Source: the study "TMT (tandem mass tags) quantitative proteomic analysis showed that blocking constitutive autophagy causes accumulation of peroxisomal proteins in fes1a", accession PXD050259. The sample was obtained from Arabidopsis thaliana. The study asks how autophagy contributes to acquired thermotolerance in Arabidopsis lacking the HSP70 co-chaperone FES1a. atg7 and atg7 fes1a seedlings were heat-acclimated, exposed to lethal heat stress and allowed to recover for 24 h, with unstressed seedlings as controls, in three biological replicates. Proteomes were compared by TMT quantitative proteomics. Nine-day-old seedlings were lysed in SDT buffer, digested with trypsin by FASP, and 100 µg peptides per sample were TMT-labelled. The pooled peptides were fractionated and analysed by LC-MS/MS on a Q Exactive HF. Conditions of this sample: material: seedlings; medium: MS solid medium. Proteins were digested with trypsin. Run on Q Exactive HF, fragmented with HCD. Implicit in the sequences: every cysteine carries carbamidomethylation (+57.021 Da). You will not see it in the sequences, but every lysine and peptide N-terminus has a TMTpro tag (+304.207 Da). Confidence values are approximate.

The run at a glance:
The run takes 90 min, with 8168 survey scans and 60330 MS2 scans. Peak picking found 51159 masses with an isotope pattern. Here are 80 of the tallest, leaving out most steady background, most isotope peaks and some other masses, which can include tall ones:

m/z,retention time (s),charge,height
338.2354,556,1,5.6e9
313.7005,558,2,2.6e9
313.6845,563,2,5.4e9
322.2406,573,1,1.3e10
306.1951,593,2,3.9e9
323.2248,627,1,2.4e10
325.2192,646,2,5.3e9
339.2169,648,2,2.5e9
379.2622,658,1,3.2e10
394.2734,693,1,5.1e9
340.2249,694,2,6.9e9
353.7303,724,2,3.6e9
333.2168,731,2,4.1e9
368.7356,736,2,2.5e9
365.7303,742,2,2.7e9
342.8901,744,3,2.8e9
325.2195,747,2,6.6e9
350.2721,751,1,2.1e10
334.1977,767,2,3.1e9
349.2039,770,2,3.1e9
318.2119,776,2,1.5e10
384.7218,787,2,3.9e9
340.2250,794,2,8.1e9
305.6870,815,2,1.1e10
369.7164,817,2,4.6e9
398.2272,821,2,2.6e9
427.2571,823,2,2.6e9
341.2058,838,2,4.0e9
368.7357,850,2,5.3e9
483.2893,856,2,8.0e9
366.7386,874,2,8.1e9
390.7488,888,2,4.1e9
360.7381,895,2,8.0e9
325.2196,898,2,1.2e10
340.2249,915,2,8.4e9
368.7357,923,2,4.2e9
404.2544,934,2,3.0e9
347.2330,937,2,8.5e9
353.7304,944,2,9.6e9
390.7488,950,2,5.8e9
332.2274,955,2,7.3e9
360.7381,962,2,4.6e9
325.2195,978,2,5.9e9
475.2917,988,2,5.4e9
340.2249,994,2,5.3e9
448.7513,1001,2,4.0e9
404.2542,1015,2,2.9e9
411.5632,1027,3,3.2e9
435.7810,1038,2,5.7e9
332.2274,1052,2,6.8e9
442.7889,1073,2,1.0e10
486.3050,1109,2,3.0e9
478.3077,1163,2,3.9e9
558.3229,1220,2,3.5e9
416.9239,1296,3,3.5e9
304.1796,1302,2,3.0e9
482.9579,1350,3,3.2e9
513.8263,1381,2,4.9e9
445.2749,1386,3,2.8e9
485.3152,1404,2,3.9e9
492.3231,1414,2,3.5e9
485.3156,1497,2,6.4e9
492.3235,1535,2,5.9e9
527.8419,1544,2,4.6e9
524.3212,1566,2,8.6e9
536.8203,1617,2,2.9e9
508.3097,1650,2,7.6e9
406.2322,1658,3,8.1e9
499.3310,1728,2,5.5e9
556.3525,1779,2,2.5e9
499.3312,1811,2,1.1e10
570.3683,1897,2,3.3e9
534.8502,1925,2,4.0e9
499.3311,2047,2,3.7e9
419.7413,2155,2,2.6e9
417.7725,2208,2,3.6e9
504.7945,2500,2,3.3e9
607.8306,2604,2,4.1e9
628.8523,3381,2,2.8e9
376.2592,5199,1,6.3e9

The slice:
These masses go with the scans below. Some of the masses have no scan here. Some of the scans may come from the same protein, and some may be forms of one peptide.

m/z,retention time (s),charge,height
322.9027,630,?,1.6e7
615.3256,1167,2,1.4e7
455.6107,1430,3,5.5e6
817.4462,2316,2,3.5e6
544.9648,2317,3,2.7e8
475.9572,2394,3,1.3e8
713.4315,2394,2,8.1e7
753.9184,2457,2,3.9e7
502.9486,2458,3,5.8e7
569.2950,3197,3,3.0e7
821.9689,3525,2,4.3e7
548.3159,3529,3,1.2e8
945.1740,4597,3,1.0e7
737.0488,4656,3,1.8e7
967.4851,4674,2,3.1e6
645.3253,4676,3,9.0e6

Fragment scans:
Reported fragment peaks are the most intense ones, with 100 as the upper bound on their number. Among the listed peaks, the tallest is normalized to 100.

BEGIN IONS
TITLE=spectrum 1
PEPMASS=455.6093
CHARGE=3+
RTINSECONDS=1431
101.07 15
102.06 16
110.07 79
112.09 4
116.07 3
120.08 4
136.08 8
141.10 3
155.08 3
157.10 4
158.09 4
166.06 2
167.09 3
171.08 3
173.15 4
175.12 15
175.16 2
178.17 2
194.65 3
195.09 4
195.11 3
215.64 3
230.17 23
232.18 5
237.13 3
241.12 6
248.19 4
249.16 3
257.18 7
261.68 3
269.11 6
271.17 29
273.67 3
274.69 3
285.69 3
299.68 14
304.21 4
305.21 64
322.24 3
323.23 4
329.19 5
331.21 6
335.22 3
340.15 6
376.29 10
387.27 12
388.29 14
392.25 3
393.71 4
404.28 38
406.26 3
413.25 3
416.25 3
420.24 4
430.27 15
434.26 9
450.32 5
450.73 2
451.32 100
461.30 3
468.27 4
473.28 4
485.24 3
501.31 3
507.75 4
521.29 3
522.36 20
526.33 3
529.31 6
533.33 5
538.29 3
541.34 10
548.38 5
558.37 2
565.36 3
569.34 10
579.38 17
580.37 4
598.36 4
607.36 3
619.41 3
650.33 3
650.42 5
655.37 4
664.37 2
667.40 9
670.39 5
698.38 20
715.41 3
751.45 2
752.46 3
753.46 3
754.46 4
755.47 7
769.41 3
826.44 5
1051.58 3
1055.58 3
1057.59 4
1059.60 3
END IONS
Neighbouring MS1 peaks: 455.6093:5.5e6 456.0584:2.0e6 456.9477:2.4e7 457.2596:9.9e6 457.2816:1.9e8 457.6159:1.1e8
Best match: VHGVSEK picked at isotope +1
Match probability: 95%
From: Ferredoxin-dependent glutamate synthase 1, chloroplastic/mitochondrial (GLU1, Q9ZNZ7)
Assigned peaks: [(102.06, "E immonium"), (110.07, "H immonium"), (271.17, "b2 2+"), (299.68, "b3 2+"), (305.21, "tag ion"), (376.29, "a1"), (404.28, "b1"), (451.32, "y1"), (541.34, "b2"), (580.37, "y2"), (598.36, "b3"), (667.40, "y3")]

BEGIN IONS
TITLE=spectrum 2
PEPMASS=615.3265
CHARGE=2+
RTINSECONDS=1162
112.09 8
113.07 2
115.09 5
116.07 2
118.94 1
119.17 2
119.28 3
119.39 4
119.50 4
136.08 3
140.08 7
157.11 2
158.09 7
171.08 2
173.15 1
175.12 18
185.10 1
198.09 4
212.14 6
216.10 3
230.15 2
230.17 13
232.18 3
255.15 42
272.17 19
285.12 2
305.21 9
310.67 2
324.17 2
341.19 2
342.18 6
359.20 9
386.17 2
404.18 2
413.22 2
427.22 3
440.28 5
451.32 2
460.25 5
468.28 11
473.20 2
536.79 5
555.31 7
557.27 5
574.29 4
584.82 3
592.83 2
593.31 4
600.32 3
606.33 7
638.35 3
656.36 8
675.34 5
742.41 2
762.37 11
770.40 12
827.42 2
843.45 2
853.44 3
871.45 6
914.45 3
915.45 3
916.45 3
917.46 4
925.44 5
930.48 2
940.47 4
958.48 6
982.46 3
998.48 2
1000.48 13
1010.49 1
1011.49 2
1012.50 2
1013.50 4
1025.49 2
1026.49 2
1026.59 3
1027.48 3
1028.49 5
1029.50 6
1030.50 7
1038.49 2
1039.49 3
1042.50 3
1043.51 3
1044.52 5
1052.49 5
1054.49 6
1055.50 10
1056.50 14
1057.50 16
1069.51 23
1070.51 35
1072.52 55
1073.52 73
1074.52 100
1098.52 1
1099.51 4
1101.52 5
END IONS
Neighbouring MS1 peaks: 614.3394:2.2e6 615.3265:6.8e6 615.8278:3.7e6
Best match: YSTNTSPR
Match probability: 99%
From: Ferredoxin-dependent glutamate synthase 1, chloroplastic/mitochondrial (GLU1, Q9ZNZ7)
Assigned peaks: [(112.09, "R-NH3 immonium"), (136.08, "Y immonium"), (157.11, "y1-H2O"), (158.09, "y1-NH3"), (175.12, "y1"), (255.15, "y2-NH3"), (272.17, "y2"), (305.21, "tag ion"), (341.19, "y3-H2O"), (342.18, "y3-NH3"), (359.20, "y3"), (404.18, "int STNT"), (440.28, "a1"), (460.25, "y4"), (468.28, "b1"), (555.31, "b2"), (557.27, "y5-NH3"), (574.29, "y5"), (606.33, "p-H2O 2+"), (638.35, "b3-H2O"), (656.36, "b3"), (675.34, "y6"), (742.41, "a4"), (762.37, "y7"), (770.40, "b4"), (843.45, "a5"), (853.44, "b5-H2O"), (871.45, "b5"), (930.48, "a6"), (940.47, "b6-H2O"), (958.48, "b6")]

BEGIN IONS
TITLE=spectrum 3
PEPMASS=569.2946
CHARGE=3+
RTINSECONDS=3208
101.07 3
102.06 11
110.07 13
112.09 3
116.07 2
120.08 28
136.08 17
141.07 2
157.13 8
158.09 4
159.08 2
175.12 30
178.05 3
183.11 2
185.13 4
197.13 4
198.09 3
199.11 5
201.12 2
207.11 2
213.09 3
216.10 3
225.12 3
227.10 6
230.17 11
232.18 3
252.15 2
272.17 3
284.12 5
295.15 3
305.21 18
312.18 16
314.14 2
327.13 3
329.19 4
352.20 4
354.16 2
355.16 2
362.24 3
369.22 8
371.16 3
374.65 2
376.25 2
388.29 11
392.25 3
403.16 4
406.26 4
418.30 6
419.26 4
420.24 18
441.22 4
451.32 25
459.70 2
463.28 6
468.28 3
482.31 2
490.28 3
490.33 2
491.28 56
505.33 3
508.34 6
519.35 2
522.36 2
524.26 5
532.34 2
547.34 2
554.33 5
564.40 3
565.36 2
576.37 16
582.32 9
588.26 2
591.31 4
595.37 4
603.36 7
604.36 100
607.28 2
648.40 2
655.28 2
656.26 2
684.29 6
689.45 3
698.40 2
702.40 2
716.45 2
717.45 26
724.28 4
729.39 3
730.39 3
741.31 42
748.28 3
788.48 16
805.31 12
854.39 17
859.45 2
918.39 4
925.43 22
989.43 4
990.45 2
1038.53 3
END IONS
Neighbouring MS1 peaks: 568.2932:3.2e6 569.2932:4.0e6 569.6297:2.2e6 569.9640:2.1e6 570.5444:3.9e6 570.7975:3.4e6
Best match: DALIALGCM[+15.9949]EHR
Match probability: 99%
From: Ferredoxin-dependent glutamate synthase 1, chloroplastic/mitochondrial (GLU1, Q9ZNZ7) (or a close relative)
Assigned peaks: [(102.06, "E immonium"), (110.07, "H immonium"), (112.09, "R-NH3 immonium"), (157.13, "int AL-CO"), (158.09, "y1-NH3"), (175.12, "y1"), (185.13, "int AL"), (295.15, "y2-NH3"), (305.21, "tag ion"), (312.18, "y2"), (371.16, "y6-CH4SO 2+"), (374.65, "y5 2+"), (392.25, "a1"), (403.16, "y6 2+"), (420.24, "b1"), (441.22, "y3"), (459.70, "y7 2+"), (463.28, "a2"), (491.28, "b2"), (524.26, "y4-CH4SO"), (576.37, "a3"), (588.26, "y4"), (604.36, "b3"), (684.29, "y5-CH4SO"), (689.45, "a4"), (717.45, "b4"), (741.31, "y6-CH4SO"), (748.28, "y5"), (788.48, "b5"), (805.31, "y6"), (854.39, "y7-CH4SO"), (918.39, "y7"), (925.43, "y8-CH4SO"), (989.43, "y8")]
Another precursor seems to contribute: GGYFEM[+15.9949]TNLPPR (3+), giving y2 272.17, y3 369.22, b2 419.26, y4 482.31, b3 582.32, b4 729.39

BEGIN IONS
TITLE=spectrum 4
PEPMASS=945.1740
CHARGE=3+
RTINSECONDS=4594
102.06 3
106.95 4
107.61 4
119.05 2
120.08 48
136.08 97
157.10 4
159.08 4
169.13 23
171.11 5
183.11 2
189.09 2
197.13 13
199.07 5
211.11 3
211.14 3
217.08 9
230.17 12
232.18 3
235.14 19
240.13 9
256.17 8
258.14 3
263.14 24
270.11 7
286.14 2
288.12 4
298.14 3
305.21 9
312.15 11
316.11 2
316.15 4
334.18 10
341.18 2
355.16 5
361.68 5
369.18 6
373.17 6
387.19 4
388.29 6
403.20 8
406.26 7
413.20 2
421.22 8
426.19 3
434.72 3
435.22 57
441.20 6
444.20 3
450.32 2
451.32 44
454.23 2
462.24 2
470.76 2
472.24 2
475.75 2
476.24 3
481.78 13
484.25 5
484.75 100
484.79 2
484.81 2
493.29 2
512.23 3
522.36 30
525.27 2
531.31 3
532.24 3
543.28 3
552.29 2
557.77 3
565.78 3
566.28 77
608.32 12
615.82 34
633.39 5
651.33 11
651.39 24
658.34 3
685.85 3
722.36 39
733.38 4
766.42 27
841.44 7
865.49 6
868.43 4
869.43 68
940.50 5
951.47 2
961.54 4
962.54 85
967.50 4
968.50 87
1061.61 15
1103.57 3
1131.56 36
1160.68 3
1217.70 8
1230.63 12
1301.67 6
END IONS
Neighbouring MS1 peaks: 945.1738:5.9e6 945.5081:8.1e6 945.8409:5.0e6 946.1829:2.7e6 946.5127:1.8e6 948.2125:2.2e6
Best match: TSDNFVYVASEVGVVPVDEAK
Match probability: 99%
From: Ferredoxin-dependent glutamate synthase 1, chloroplastic/mitochondrial (GLU1, Q9ZNZ7)
Assigned peaks: [(102.06, "E immonium"), (120.08, "F immonium"), (136.08, "Y immonium"), (157.10, "int VG"), (159.08, "int AS"), (169.13, "int VP-CO"), (171.11, "int VA"), (189.09, "int SE-CO"), (197.13, "int VP"), (199.07, "int SE-H2O"), (217.08, "int SE"), (235.14, "int VY-CO"), (240.13, "int VAS-H2O"), (256.17, "int VGV"), (258.14, "int VAS"), (263.14, "int VY"), (270.11, "int ASE-H2O"), (286.14, "int EVG"), (288.12, "int ASE"), (298.14, "int SEV-H2O"), (305.21, "tag ion"), (312.15, "int PVD"), (316.11, "int DEA"), (316.15, "int SEV"), (334.18, "int YVA"), (373.17, "int SEVG"), (387.19, "int VASE"), (406.26, "b1"), (441.20, "int PVDE"), (451.32, "y1"), (481.78, "y6 2+"), (493.29, "b2"), (512.23, "int PVDEA"), (522.36, "y2"), (531.31, "y7 2+"), (608.32, "b3"), (633.39, "y3-H2O"), (651.39, "y3"), (722.36, "b4"), (766.42, "y4"), (841.44, "a5"), (865.49, "y5"), (869.43, "b5"), (940.50, "a6"), (951.47, "b6-NH3"), (962.54, "y6"), (968.50, "b6"), (1061.61, "y7"), (1103.57, "a7"), (1131.56, "b7"), (1160.68, "y8"), (1217.70, "y9"), (1230.63, "b8"), (1301.67, "b9")]

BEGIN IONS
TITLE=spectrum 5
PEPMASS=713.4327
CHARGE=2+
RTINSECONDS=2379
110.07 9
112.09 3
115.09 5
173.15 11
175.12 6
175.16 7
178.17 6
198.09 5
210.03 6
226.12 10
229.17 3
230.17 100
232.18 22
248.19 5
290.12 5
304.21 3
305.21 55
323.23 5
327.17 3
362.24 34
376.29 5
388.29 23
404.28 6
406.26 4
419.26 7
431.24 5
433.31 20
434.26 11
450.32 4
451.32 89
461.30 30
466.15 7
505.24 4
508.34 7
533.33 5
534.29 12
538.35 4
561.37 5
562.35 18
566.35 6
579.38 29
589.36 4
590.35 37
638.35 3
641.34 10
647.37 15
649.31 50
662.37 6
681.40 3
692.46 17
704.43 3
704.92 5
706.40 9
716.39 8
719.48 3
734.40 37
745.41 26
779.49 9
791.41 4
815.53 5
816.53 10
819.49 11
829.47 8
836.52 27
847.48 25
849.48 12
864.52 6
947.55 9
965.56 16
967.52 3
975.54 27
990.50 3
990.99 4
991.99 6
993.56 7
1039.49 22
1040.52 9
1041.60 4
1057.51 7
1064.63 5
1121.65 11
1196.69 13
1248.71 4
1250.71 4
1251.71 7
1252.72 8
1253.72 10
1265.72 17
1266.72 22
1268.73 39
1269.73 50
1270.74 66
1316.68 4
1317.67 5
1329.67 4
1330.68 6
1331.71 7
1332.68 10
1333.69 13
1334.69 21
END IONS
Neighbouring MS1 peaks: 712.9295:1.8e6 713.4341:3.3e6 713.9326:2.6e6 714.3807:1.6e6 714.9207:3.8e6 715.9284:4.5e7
Best match: GVEGSLQK
Match probability: 99%
From: Ferredoxin-dependent glutamate synthase 1, chloroplastic/mitochondrial (GLU1, Q9ZNZ7)
Assigned peaks: [(305.21, "tag ion"), (362.24, "b1"), (433.31, "a2"), (451.32, "y1"), (461.30, "b2"), (561.37, "y2-H2O"), (562.35, "a3"), (579.38, "y2"), (590.35, "b3"), (647.37, "b4"), (692.46, "y3"), (704.92, "p-NH3 2+"), (706.40, "a5"), (716.39, "b5-H2O"), (734.40, "b5"), (779.49, "y4"), (819.49, "y5-NH3"), (829.47, "b6-H2O"), (836.52, "y5"), (847.48, "b6"), (947.55, "y6-H2O"), (965.56, "y6"), (975.54, "b7"), (1064.63, "y7")]

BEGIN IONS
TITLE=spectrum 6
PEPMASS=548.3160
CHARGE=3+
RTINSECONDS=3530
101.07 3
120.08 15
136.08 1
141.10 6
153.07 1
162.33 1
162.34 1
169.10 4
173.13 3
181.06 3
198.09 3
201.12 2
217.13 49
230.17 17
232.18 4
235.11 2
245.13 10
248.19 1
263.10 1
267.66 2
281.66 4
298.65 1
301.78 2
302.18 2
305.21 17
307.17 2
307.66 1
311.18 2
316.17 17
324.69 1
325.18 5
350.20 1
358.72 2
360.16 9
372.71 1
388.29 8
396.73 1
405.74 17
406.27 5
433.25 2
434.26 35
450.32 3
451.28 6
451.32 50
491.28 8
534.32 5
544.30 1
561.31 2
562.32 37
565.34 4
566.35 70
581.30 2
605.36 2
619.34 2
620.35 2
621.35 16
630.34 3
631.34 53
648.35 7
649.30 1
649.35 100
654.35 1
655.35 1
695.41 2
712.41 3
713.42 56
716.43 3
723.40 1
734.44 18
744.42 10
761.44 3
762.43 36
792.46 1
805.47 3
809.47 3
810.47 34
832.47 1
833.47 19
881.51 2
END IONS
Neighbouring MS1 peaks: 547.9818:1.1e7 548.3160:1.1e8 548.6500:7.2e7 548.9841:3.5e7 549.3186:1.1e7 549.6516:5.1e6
Best match: EQSLAPFDK
Match probability: 99%
From: Ferredoxin-dependent glutamate synthase 1, chloroplastic/mitochondrial (GLU1, Q9ZNZ7)
Assigned peaks: [(101.07, "Q immonium"), (120.08, "F immonium"), (141.10, "int AP-CO"), (169.10, "int AP"), (173.13, "int SL-CO"), (201.12, "int SL"), (217.13, "int PF-CO"), (235.11, "int FD-CO"), (245.13, "int PF"), (263.10, "int FD"), (305.21, "tag ion"), (360.16, "int PFD"), (396.73, "y4-H2O 2+"), (405.74, "y4 2+"), (406.27, "a1"), (434.26, "b1"), (451.32, "y1"), (534.32, "a2"), (544.30, "b2-H2O"), (562.32, "b2"), (566.35, "y2"), (621.35, "a3"), (631.34, "b3-H2O"), (649.35, "b3"), (695.41, "y3-H2O"), (713.42, "y3"), (734.44, "a4"), (744.42, "b4-H2O"), (762.43, "b4"), (792.46, "y4-H2O"), (805.47, "a5"), (810.47, "y4"), (833.47, "b5")]

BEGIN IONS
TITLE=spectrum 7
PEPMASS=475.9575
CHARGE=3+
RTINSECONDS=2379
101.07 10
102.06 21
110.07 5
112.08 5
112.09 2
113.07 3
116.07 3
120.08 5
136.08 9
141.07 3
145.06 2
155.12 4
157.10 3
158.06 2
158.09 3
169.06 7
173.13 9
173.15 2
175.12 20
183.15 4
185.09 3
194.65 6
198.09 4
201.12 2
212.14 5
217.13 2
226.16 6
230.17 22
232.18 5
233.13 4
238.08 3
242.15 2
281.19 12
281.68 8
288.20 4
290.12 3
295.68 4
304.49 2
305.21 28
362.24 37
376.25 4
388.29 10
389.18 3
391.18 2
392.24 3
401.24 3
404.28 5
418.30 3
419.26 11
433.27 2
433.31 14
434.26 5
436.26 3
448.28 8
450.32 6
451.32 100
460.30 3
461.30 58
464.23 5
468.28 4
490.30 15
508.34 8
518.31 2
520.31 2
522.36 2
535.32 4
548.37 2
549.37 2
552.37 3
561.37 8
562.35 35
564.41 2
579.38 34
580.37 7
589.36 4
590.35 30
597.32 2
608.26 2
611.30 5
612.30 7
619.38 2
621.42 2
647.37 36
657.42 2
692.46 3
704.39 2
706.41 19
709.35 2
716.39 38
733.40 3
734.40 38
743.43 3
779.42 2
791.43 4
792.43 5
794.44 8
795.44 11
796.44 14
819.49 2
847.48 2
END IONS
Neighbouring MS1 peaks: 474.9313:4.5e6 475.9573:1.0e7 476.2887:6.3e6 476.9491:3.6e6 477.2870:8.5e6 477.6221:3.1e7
The same neutral mass as scan 5, in a different charge state and at about the same time. Shared peaks include scan 5's b2, b3, b4, b5, b6, y1, y2 and y3.
Best match: GVEGSLQK
Match probability: 99%
From: Ferredoxin-dependent glutamate synthase 1, chloroplastic/mitochondrial (GLU1, Q9ZNZ7)
Assigned peaks: [(101.07, "Q immonium"), (102.06, "E immonium"), (145.06, "int GS"), (173.13, "int SL-CO"), (201.12, "int SL"), (226.16, "y1 2+"), (242.15, "int LQ"), (281.68, "y2-NH3 2+"), (305.21, "tag ion"), (362.24, "b1"), (433.31, "a2"), (451.32, "y1"), (461.30, "b2"), (561.37, "y2-H2O"), (562.35, "a3"), (579.38, "y2"), (590.35, "b3"), (647.37, "b4"), (692.46, "y3"), (706.41, "a5"), (716.39, "b5-H2O"), (734.40, "b5"), (819.49, "y5-NH3"), (847.48, "b6")]

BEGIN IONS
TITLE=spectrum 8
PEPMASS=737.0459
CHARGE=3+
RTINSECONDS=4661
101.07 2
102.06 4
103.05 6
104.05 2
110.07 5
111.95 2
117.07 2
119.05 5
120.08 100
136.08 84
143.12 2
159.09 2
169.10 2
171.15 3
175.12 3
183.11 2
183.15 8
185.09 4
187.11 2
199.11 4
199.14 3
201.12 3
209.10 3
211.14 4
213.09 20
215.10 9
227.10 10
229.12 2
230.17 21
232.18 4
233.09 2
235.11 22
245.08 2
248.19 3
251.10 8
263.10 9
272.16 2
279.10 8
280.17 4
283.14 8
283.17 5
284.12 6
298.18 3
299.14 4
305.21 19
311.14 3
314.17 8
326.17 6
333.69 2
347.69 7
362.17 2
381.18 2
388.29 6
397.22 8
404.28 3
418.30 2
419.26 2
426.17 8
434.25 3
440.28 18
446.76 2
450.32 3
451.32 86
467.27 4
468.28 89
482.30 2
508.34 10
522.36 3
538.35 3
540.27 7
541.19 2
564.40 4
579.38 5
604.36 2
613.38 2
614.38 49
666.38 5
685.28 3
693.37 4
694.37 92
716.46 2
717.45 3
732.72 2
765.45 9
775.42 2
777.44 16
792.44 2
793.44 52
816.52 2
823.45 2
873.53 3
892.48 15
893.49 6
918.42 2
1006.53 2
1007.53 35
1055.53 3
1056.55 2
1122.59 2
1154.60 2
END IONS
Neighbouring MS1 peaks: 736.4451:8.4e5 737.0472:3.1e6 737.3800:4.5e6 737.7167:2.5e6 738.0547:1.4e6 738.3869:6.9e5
Best match: YPEVVDFYDYYK
Match probability: 90%
From: Ferredoxin-dependent glutamate synthase 1, chloroplastic/mitochondrial (GLU1, Q9ZNZ7)
Assigned peaks: [(102.06, "E immonium"), (120.08, "F immonium"), (136.08, "Y immonium"), (171.15, "int VV-CO"), (187.11, "int VD-CO"), (199.11, "int PE-CO"), (199.14, "int VV"), (201.12, "int EV-CO"), (215.10, "int VD"), (227.10, "int PE"), (229.12, "int EV"), (235.11, "int DF-CO"), (251.10, "int YD-CO"), (263.10, "int DF"), (279.10, "int YD"), (283.14, "int FY-CO"), (305.21, "tag ion"), (311.14, "int FY"), (314.17, "int VVD"), (326.17, "int PEV"), (362.17, "int VDF"), (426.17, "int DFY"), (440.28, "a1"), (451.32, "y1"), (468.28, "b1"), (540.27, "int PEVVD"), (541.19, "int DFYD"), (614.38, "y2"), (666.38, "a3"), (694.37, "b3"), (765.45, "a4"), (775.42, "b4-H2O"), (777.44, "y3"), (793.44, "b4"), (892.48, "y4"), (1007.53, "b6"), (1055.53, "y5"), (1154.60, "b7")]

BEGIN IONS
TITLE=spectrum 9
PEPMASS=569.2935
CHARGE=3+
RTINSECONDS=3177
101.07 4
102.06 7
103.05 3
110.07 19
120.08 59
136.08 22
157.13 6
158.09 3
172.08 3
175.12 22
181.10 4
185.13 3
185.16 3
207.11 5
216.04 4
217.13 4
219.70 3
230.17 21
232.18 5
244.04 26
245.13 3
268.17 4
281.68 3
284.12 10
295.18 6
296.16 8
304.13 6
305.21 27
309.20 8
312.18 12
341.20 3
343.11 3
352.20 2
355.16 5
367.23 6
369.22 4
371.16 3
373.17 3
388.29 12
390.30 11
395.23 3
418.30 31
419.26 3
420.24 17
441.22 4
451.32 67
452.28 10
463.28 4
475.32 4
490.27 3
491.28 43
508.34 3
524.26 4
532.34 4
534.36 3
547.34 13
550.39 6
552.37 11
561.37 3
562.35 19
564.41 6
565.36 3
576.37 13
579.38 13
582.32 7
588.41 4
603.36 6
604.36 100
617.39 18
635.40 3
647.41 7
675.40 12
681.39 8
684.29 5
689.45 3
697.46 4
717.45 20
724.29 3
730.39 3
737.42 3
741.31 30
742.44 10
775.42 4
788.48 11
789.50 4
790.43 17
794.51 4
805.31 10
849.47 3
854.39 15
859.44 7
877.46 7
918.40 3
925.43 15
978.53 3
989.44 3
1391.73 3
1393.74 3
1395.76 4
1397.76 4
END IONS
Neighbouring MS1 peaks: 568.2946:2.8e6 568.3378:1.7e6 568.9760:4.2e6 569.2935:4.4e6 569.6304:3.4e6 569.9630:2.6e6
The same precursor as scan 3. Recurring here: that scan's b2, b3, b4, b5, y1, y2, y3 and y6.
Best match: DALIALGCM[+15.9949]EHR
Match probability: 99%
From: Ferredoxin-dependent glutamate synthase 1, chloroplastic/mitochondrial (GLU1, Q9ZNZ7) (or a close relative)
Assigned peaks: [(102.06, "E immonium"), (110.07, "H immonium"), (158.09, "y1-NH3"), (175.12, "y1"), (305.21, "tag ion"), (312.18, "y2"), (420.24, "b1"), (441.22, "y3"), (463.28, "a2"), (491.28, "b2"), (524.26, "y4-CH4SO"), (576.37, "a3"), (604.36, "b3"), (684.29, "y5-CH4SO"), (689.45, "a4"), (717.45, "b4"), (741.31, "y6-CH4SO"), (788.48, "b5"), (805.31, "y6"), (854.39, "y7-CH4SO"), (925.43, "y8-CH4SO")]

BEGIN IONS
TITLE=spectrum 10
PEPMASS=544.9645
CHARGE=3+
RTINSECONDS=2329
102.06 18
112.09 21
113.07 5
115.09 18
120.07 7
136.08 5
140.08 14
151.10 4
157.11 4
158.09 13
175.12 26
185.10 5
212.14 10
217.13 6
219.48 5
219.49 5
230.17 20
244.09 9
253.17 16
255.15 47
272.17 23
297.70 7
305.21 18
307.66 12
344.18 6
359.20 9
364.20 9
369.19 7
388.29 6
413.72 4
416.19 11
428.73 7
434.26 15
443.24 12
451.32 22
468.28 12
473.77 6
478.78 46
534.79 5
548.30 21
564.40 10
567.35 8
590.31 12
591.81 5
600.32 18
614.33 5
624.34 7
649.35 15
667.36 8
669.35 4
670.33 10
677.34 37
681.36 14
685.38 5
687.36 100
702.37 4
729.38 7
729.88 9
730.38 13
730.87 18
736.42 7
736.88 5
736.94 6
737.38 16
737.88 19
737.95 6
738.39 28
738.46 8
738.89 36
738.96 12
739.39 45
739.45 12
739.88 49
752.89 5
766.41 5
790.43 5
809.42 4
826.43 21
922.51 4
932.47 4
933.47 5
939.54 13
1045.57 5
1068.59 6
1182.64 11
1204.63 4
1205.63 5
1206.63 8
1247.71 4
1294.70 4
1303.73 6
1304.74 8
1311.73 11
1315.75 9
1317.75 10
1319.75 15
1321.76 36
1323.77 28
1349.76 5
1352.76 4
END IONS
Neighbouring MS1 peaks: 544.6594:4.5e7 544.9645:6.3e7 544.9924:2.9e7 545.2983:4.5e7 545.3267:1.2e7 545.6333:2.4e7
Best match: ENEIRPFGNPR
Match probability: 99%
From: Ferredoxin-dependent glutamate synthase 1, chloroplastic/mitochondrial (GLU1, Q9ZNZ7)
Assigned peaks: [(102.06, "E immonium"), (112.09, "R-NH3 immonium"), (157.11, "y1-H2O"), (158.09, "y1-NH3"), (175.12, "y1"), (255.15, "y2-NH3"), (272.17, "y2"), (305.21, "tag ion"), (344.18, "y6 2+"), (369.19, "y3-NH3"), (413.72, "y7-NH3 2+"), (416.19, "int PFGN"), (434.26, "b1"), (443.24, "y4"), (473.77, "b5 2+"), (478.78, "y8 2+"), (534.79, "y9-NH3 2+"), (548.30, "b2"), (590.31, "y5"), (591.81, "y10-NH3 2+"), (600.32, "y10 2+"), (624.34, "b8 2+"), (649.35, "a3"), (670.33, "y6-NH3"), (677.34, "b3"), (681.36, "b9 2+"), (687.36, "y6"), (790.43, "b4"), (826.43, "y7-NH3")]

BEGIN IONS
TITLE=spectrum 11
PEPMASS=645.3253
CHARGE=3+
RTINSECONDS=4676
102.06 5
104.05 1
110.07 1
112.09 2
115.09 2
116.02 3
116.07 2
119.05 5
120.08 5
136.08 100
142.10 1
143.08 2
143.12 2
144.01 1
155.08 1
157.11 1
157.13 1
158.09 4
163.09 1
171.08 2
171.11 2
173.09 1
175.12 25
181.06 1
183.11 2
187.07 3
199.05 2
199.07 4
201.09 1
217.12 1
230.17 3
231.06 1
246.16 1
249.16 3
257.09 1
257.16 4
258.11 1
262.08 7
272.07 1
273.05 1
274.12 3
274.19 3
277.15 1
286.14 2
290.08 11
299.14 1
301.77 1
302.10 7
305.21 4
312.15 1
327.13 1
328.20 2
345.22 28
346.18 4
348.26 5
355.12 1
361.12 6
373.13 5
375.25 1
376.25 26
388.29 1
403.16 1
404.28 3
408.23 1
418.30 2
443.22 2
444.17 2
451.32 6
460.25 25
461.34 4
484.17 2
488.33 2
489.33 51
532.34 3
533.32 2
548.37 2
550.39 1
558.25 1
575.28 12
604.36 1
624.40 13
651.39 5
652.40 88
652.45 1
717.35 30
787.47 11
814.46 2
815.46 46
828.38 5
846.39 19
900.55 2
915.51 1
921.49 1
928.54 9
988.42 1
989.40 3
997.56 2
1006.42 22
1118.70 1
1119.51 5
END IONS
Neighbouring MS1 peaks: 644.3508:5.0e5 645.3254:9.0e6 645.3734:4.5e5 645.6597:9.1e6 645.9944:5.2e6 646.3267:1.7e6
Best match: ALYYLCEAADDAVR
Match probability: 99%
From: Ferredoxin-dependent glutamate synthase 1, chloroplastic/mitochondrial (GLU1, Q9ZNZ7)
Assigned peaks: [(102.06, "E immonium"), (112.09, "R-NH3 immonium"), (115.09, "int AA-CO"), (136.08, "Y immonium"), (143.08, "int AA"), (143.12, "int AV-CO"), (157.11, "y1-H2O"), (158.09, "y1-NH3"), (171.11, "int AV"), (173.09, "int EA-CO"), (175.12, "y1"), (187.07, "int AD"), (201.09, "int EA"), (231.06, "int DD"), (249.16, "int LY-CO"), (257.16, "y2-NH3"), (258.11, "int AAD"), (262.08, "int CE-CO"), (272.07, "int CE-H2O"), (274.12, "int LC"), (274.19, "y2"), (277.15, "int LY"), (286.14, "int DAV"), (290.08, "int CE"), (302.10, "int ADD"), (305.21, "tag ion"), (328.20, "y3-NH3"), (345.22, "y3"), (348.26, "a1"), (361.12, "int CEA"), (373.13, "int AADD"), (376.25, "b1"), (403.16, "int LCE"), (443.22, "y4-NH3"), (460.25, "y4"), (461.34, "a2"), (489.33, "b2"), (558.25, "y5-NH3"), (575.28, "y5"), (624.40, "a3"), (652.40, "b3"), (717.35, "y7"), (787.47, "a4"), (815.46, "b4"), (828.38, "y8-H2O"), (846.39, "y8"), (900.55, "a5"), (928.54, "b5"), (988.42, "y9-H2O"), (989.40, "y9-NH3"), (1006.42, "y9"), (1119.51, "y10")]

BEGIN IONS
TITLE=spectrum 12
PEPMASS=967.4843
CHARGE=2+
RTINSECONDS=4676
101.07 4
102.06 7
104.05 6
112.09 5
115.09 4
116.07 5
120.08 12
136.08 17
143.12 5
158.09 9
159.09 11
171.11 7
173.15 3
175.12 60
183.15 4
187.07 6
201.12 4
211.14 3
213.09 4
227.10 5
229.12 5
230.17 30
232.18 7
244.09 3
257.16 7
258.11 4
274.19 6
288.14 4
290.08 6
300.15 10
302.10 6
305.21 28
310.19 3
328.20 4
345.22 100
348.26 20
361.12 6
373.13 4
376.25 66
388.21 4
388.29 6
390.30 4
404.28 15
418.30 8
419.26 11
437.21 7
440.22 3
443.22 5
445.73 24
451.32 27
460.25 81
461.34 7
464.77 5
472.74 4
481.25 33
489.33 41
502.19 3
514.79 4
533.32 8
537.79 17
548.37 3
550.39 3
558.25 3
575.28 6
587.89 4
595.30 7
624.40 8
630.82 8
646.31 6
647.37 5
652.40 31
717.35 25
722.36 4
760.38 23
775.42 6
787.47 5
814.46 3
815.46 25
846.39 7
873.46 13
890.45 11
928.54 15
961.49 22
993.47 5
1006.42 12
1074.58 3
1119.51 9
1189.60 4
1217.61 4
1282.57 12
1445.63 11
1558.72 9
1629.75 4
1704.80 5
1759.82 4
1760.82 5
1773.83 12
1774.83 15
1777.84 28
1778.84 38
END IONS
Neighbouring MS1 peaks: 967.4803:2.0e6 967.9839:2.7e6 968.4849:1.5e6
The same neutral mass as scan 11, in a different charge state and at about the same time. The peaks in common include that scan's y2, y3, y4, y5, y7, y8, y9 and y10.
Best match: ALYYLCEAADDAVR
Match probability: 99%
From: Ferredoxin-dependent glutamate synthase 1, chloroplastic/mitochondrial (GLU1, Q9ZNZ7)
Assigned peaks: [(102.06, "E immonium"), (112.09, "R-NH3 immonium"), (136.08, "Y immonium"), (143.12, "int AV-CO"), (158.09, "y1-NH3"), (171.11, "int AV"), (175.12, "y1"), (187.07, "int AD"), (257.16, "y2-NH3"), (258.11, "int AAD"), (274.19, "y2"), (290.08, "int CE"), (302.10, "int ADD"), (305.21, "tag ion"), (328.20, "y3-NH3"), (345.22, "y3"), (348.26, "a1"), (361.12, "int CEA"), (376.25, "b1"), (440.22, "int LYY"), (443.22, "y4-NH3"), (460.25, "y4"), (461.34, "a2"), (489.33, "b2"), (558.25, "y5-NH3"), (575.28, "y5"), (624.40, "a3"), (646.31, "y6"), (652.40, "b3"), (717.35, "y7"), (787.47, "a4"), (815.46, "b4"), (846.39, "y8"), (928.54, "b5"), (1006.42, "y9"), (1119.51, "y10"), (1217.61, "b7"), (1282.57, "y11"), (1445.63, "y12"), (1558.72, "y13")]

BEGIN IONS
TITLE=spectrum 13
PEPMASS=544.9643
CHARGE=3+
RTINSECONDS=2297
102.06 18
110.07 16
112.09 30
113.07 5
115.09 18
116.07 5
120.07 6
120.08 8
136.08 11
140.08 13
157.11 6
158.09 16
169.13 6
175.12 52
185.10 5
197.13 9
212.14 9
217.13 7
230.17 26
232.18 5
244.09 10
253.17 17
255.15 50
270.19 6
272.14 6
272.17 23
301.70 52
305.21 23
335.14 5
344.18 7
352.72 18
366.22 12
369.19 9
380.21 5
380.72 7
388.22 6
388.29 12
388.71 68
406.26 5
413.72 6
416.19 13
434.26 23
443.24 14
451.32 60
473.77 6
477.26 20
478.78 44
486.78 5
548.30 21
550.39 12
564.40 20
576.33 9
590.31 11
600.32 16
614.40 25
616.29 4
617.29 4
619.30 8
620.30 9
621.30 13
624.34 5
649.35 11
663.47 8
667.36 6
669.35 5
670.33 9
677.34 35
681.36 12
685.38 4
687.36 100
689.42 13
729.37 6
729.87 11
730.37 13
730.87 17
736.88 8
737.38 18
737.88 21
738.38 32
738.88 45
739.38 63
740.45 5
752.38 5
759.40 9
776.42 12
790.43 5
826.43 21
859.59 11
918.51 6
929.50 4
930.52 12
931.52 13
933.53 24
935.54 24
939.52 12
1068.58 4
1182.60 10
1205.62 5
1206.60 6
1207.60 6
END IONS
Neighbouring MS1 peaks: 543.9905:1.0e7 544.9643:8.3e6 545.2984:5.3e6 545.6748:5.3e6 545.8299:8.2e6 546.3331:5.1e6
The same precursor as scan 10. Recurring here: scan 10's y1, y2, y4, y5, y6, y6 2+, y8 2+ and y10 2+.
Best match: ENEIRPFGNPR
Match probability: 99%
From: Ferredoxin-dependent glutamate synthase 1, chloroplastic/mitochondrial (GLU1, Q9ZNZ7)
Assigned peaks: [(102.06, "E immonium"), (112.09, "R-NH3 immonium"), (120.08, "F immonium"), (157.11, "y1-H2O"), (158.09, "y1-NH3"), (175.12, "y1"), (255.15, "y2-NH3"), (272.17, "y2"), (305.21, "tag ion"), (344.18, "y6 2+"), (369.19, "y3-NH3"), (406.26, "a1"), (413.72, "y7-NH3 2+"), (416.19, "int PFGN"), (434.26, "b1"), (443.24, "y4"), (473.77, "b5 2+"), (478.78, "y8 2+"), (548.30, "b2"), (590.31, "y5"), (600.32, "y10 2+"), (624.34, "b8 2+"), (649.35, "a3"), (670.33, "y6-NH3"), (677.34, "b3"), (681.36, "b9 2+"), (687.36, "y6"), (790.43, "b4"), (826.43, "y7-NH3"), (929.50, "b5-NH3"), (939.52, "y8-NH3"), (1182.60, "y10-NH3")]

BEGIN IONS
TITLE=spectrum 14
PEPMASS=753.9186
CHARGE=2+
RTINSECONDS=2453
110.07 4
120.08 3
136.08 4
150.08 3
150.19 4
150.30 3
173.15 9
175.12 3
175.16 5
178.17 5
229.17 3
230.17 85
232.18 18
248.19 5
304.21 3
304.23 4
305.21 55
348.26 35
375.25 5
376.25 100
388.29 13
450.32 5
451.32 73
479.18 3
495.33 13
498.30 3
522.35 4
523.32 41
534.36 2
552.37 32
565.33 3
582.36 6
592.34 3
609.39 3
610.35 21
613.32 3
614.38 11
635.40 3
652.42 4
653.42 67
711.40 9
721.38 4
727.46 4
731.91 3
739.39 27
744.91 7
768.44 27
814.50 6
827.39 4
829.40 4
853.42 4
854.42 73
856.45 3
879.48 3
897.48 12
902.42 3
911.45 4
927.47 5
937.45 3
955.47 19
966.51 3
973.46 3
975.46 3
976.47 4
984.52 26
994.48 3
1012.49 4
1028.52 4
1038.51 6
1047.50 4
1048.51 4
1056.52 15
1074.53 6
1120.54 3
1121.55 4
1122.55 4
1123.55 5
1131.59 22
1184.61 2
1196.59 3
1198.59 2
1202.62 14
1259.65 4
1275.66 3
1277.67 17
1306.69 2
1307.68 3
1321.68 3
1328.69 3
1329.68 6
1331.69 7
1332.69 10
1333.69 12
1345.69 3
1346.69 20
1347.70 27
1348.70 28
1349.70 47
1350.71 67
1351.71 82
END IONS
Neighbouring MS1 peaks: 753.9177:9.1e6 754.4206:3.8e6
Best match: AFSEDTTK
Match probability: 99%
From: Ferredoxin-dependent glutamate synthase 1, chloroplastic/mitochondrial (GLU1, Q9ZNZ7)
Assigned peaks: [(120.08, "F immonium"), (305.21, "tag ion"), (348.26, "a1"), (376.25, "b1"), (451.32, "y1"), (479.18, "int FSED"), (495.33, "a2"), (523.32, "b2"), (534.36, "y2-H2O"), (552.37, "y2"), (582.36, "a3"), (592.34, "b3-H2O"), (610.35, "b3"), (635.40, "y3-H2O"), (653.42, "y3"), (711.40, "a4"), (721.38, "b4-H2O"), (739.39, "b4"), (744.91, "p-H2O 2+"), (768.44, "y4"), (854.42, "b5"), (879.48, "y5-H2O"), (897.48, "y5"), (927.47, "a6"), (937.45, "b6-H2O"), (955.47, "b6"), (966.51, "y6-H2O"), (984.52, "y6"), (1028.52, "a7"), (1038.51, "b7-H2O"), (1056.52, "b7"), (1131.59, "y7")]

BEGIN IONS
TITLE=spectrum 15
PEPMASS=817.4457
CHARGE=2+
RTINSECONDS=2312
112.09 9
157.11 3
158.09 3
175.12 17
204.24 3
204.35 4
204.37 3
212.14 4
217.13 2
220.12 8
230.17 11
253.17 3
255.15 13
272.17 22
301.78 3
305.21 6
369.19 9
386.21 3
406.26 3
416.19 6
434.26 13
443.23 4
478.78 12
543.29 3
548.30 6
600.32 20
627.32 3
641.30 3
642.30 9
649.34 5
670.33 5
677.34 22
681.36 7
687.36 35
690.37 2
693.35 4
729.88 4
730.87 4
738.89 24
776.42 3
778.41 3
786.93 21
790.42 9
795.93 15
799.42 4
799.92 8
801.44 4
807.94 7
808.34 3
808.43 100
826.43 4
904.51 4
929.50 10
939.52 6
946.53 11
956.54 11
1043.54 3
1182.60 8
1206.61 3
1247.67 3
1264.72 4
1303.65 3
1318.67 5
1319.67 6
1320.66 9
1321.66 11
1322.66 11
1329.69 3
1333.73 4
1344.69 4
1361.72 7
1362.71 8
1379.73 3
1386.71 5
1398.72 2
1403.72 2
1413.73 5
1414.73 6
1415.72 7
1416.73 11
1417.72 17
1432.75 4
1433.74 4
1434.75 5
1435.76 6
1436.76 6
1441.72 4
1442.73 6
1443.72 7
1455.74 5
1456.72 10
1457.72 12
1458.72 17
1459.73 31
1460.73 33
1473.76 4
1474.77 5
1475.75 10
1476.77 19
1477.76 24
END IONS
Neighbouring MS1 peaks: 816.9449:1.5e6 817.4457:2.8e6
Best match: ENEIRPFGNPR picked at isotope +1
Match probability: 99%
From: Ferredoxin-dependent glutamate synthase 1, chloroplastic/mitochondrial (GLU1, Q9ZNZ7)
Assigned peaks: [(112.09, "R-NH3 immonium"), (157.11, "y1-H2O"), (158.09, "y1-NH3"), (175.12, "y1"), (255.15, "y2-NH3"), (272.17, "y2"), (305.21, "tag ion"), (369.19, "y3-NH3"), (386.21, "y3"), (406.26, "a1"), (416.19, "int PFGN"), (434.26, "b1"), (443.23, "y4"), (478.78, "y8 2+"), (543.29, "y9 2+"), (548.30, "b2"), (600.32, "y10 2+"), (649.34, "a3"), (670.33, "y6-NH3"), (677.34, "b3"), (681.36, "b9 2+"), (687.36, "y6"), (729.88, "b10 2+"), (790.42, "b4"), (807.94, "p-H2O 2+"), (808.43, "p-NH3 2+"), (826.43, "y7-NH3"), (929.50, "b5-NH3"), (939.52, "y8-NH3"), (946.53, "b5"), (956.54, "y8"), (1182.60, "y10-NH3"), (1247.67, "b8"), (1344.69, "b9-NH3"), (1361.72, "b9"), (1441.72, "b10-NH3"), (1442.73, "b10-NH3 M+1")]

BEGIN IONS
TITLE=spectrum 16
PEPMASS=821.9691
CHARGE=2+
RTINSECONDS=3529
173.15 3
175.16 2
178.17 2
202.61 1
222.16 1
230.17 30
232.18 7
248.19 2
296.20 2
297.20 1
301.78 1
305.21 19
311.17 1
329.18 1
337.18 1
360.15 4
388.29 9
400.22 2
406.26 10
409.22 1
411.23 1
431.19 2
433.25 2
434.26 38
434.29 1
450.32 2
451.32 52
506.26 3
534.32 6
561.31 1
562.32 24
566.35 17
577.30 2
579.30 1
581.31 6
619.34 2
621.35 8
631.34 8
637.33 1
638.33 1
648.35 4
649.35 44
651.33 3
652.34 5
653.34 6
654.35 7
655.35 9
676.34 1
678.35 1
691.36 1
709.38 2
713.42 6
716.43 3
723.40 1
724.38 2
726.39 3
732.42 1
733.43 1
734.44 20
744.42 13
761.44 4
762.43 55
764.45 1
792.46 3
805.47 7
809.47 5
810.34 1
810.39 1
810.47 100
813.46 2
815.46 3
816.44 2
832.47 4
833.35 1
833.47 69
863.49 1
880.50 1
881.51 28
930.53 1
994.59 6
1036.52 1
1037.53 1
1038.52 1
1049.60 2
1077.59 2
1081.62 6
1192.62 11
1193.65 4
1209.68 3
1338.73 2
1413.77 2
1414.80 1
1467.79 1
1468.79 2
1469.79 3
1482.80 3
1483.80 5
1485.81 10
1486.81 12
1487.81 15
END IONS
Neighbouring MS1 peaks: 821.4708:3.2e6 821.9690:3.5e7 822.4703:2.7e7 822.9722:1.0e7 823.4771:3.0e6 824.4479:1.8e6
The same neutral mass as scan 6, at another charge and at about the same time. The peaks in common include scan 6's b2, b3, b4, b5, y1, y2, y3 and y4.
Best match: EQSLAPFDK
Match probability: 99%
From: Ferredoxin-dependent glutamate synthase 1, chloroplastic/mitochondrial (GLU1, Q9ZNZ7)
Assigned peaks: [(305.21, "tag ion"), (311.17, "int QSL-H2O"), (329.18, "int QSL"), (360.15, "int PFD"), (400.22, "int QSLA"), (406.26, "a1"), (431.19, "int APFD"), (434.26, "b1"), (434.29, "y1-NH3"), (451.32, "y1"), (534.32, "a2"), (562.32, "b2"), (566.35, "y2"), (621.35, "a3"), (631.34, "b3-H2O"), (649.35, "b3"), (713.42, "y3"), (734.44, "a4"), (744.42, "b4-H2O"), (762.43, "b4"), (792.46, "y4-H2O"), (805.47, "a5"), (810.47, "y4"), (813.46, "p-NH3 2+"), (815.46, "b5-H2O"), (816.44, "b5-NH3"), (833.47, "b5"), (863.49, "y5-H2O"), (881.51, "y5"), (930.53, "b6"), (994.59, "y6"), (1049.60, "a7"), (1077.59, "b7"), (1081.62, "y7"), (1192.62, "b8"), (1209.68, "y8")]

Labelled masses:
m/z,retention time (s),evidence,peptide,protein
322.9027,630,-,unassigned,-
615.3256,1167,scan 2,YSTNTSPR,GLU1
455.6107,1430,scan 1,VHGVSEK picked at isotope +1,GLU1
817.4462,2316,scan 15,ENEIRPFGNPR picked at isotope +1,GLU1
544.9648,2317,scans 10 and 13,ENEIRPFGNPR,GLU1
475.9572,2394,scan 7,GVEGSLQK,GLU1
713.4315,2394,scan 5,GVEGSLQK,GLU1
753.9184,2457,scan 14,AFSEDTTK,GLU1
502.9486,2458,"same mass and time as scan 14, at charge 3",AFSEDTTK,GLU1
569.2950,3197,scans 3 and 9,DALIALGCM[+15.9949]EHR,GLU1 (or a close relative)
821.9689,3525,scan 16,EQSLAPFDK,GLU1
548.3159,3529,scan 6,EQSLAPFDK,GLU1
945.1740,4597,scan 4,TSDNFVYVASEVGVVPVDEAK,GLU1
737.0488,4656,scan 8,YPEVVDFYDYYK,GLU1
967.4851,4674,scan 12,ALYYLCEAADDAVR,GLU1
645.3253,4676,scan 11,ALYYLCEAADDAVR,GLU1

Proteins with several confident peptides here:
- Scans 1, 2, 3, 4, 5, 6, 7, 8, 9, 10, 11, 12, 13, 14, 15 and 16: 10 peptides of Ferredoxin-dependent glutamate synthase 1, chloroplastic/mitochondrial (GLU1, Q9ZNZ7). These scans cover residues 75-81, 125-136, 166-174, 317-324, 366-376, 419-430, 467-487, 683-704 and 882-889 of its 1622 residues. 1 of the peptides could also come from a close relative.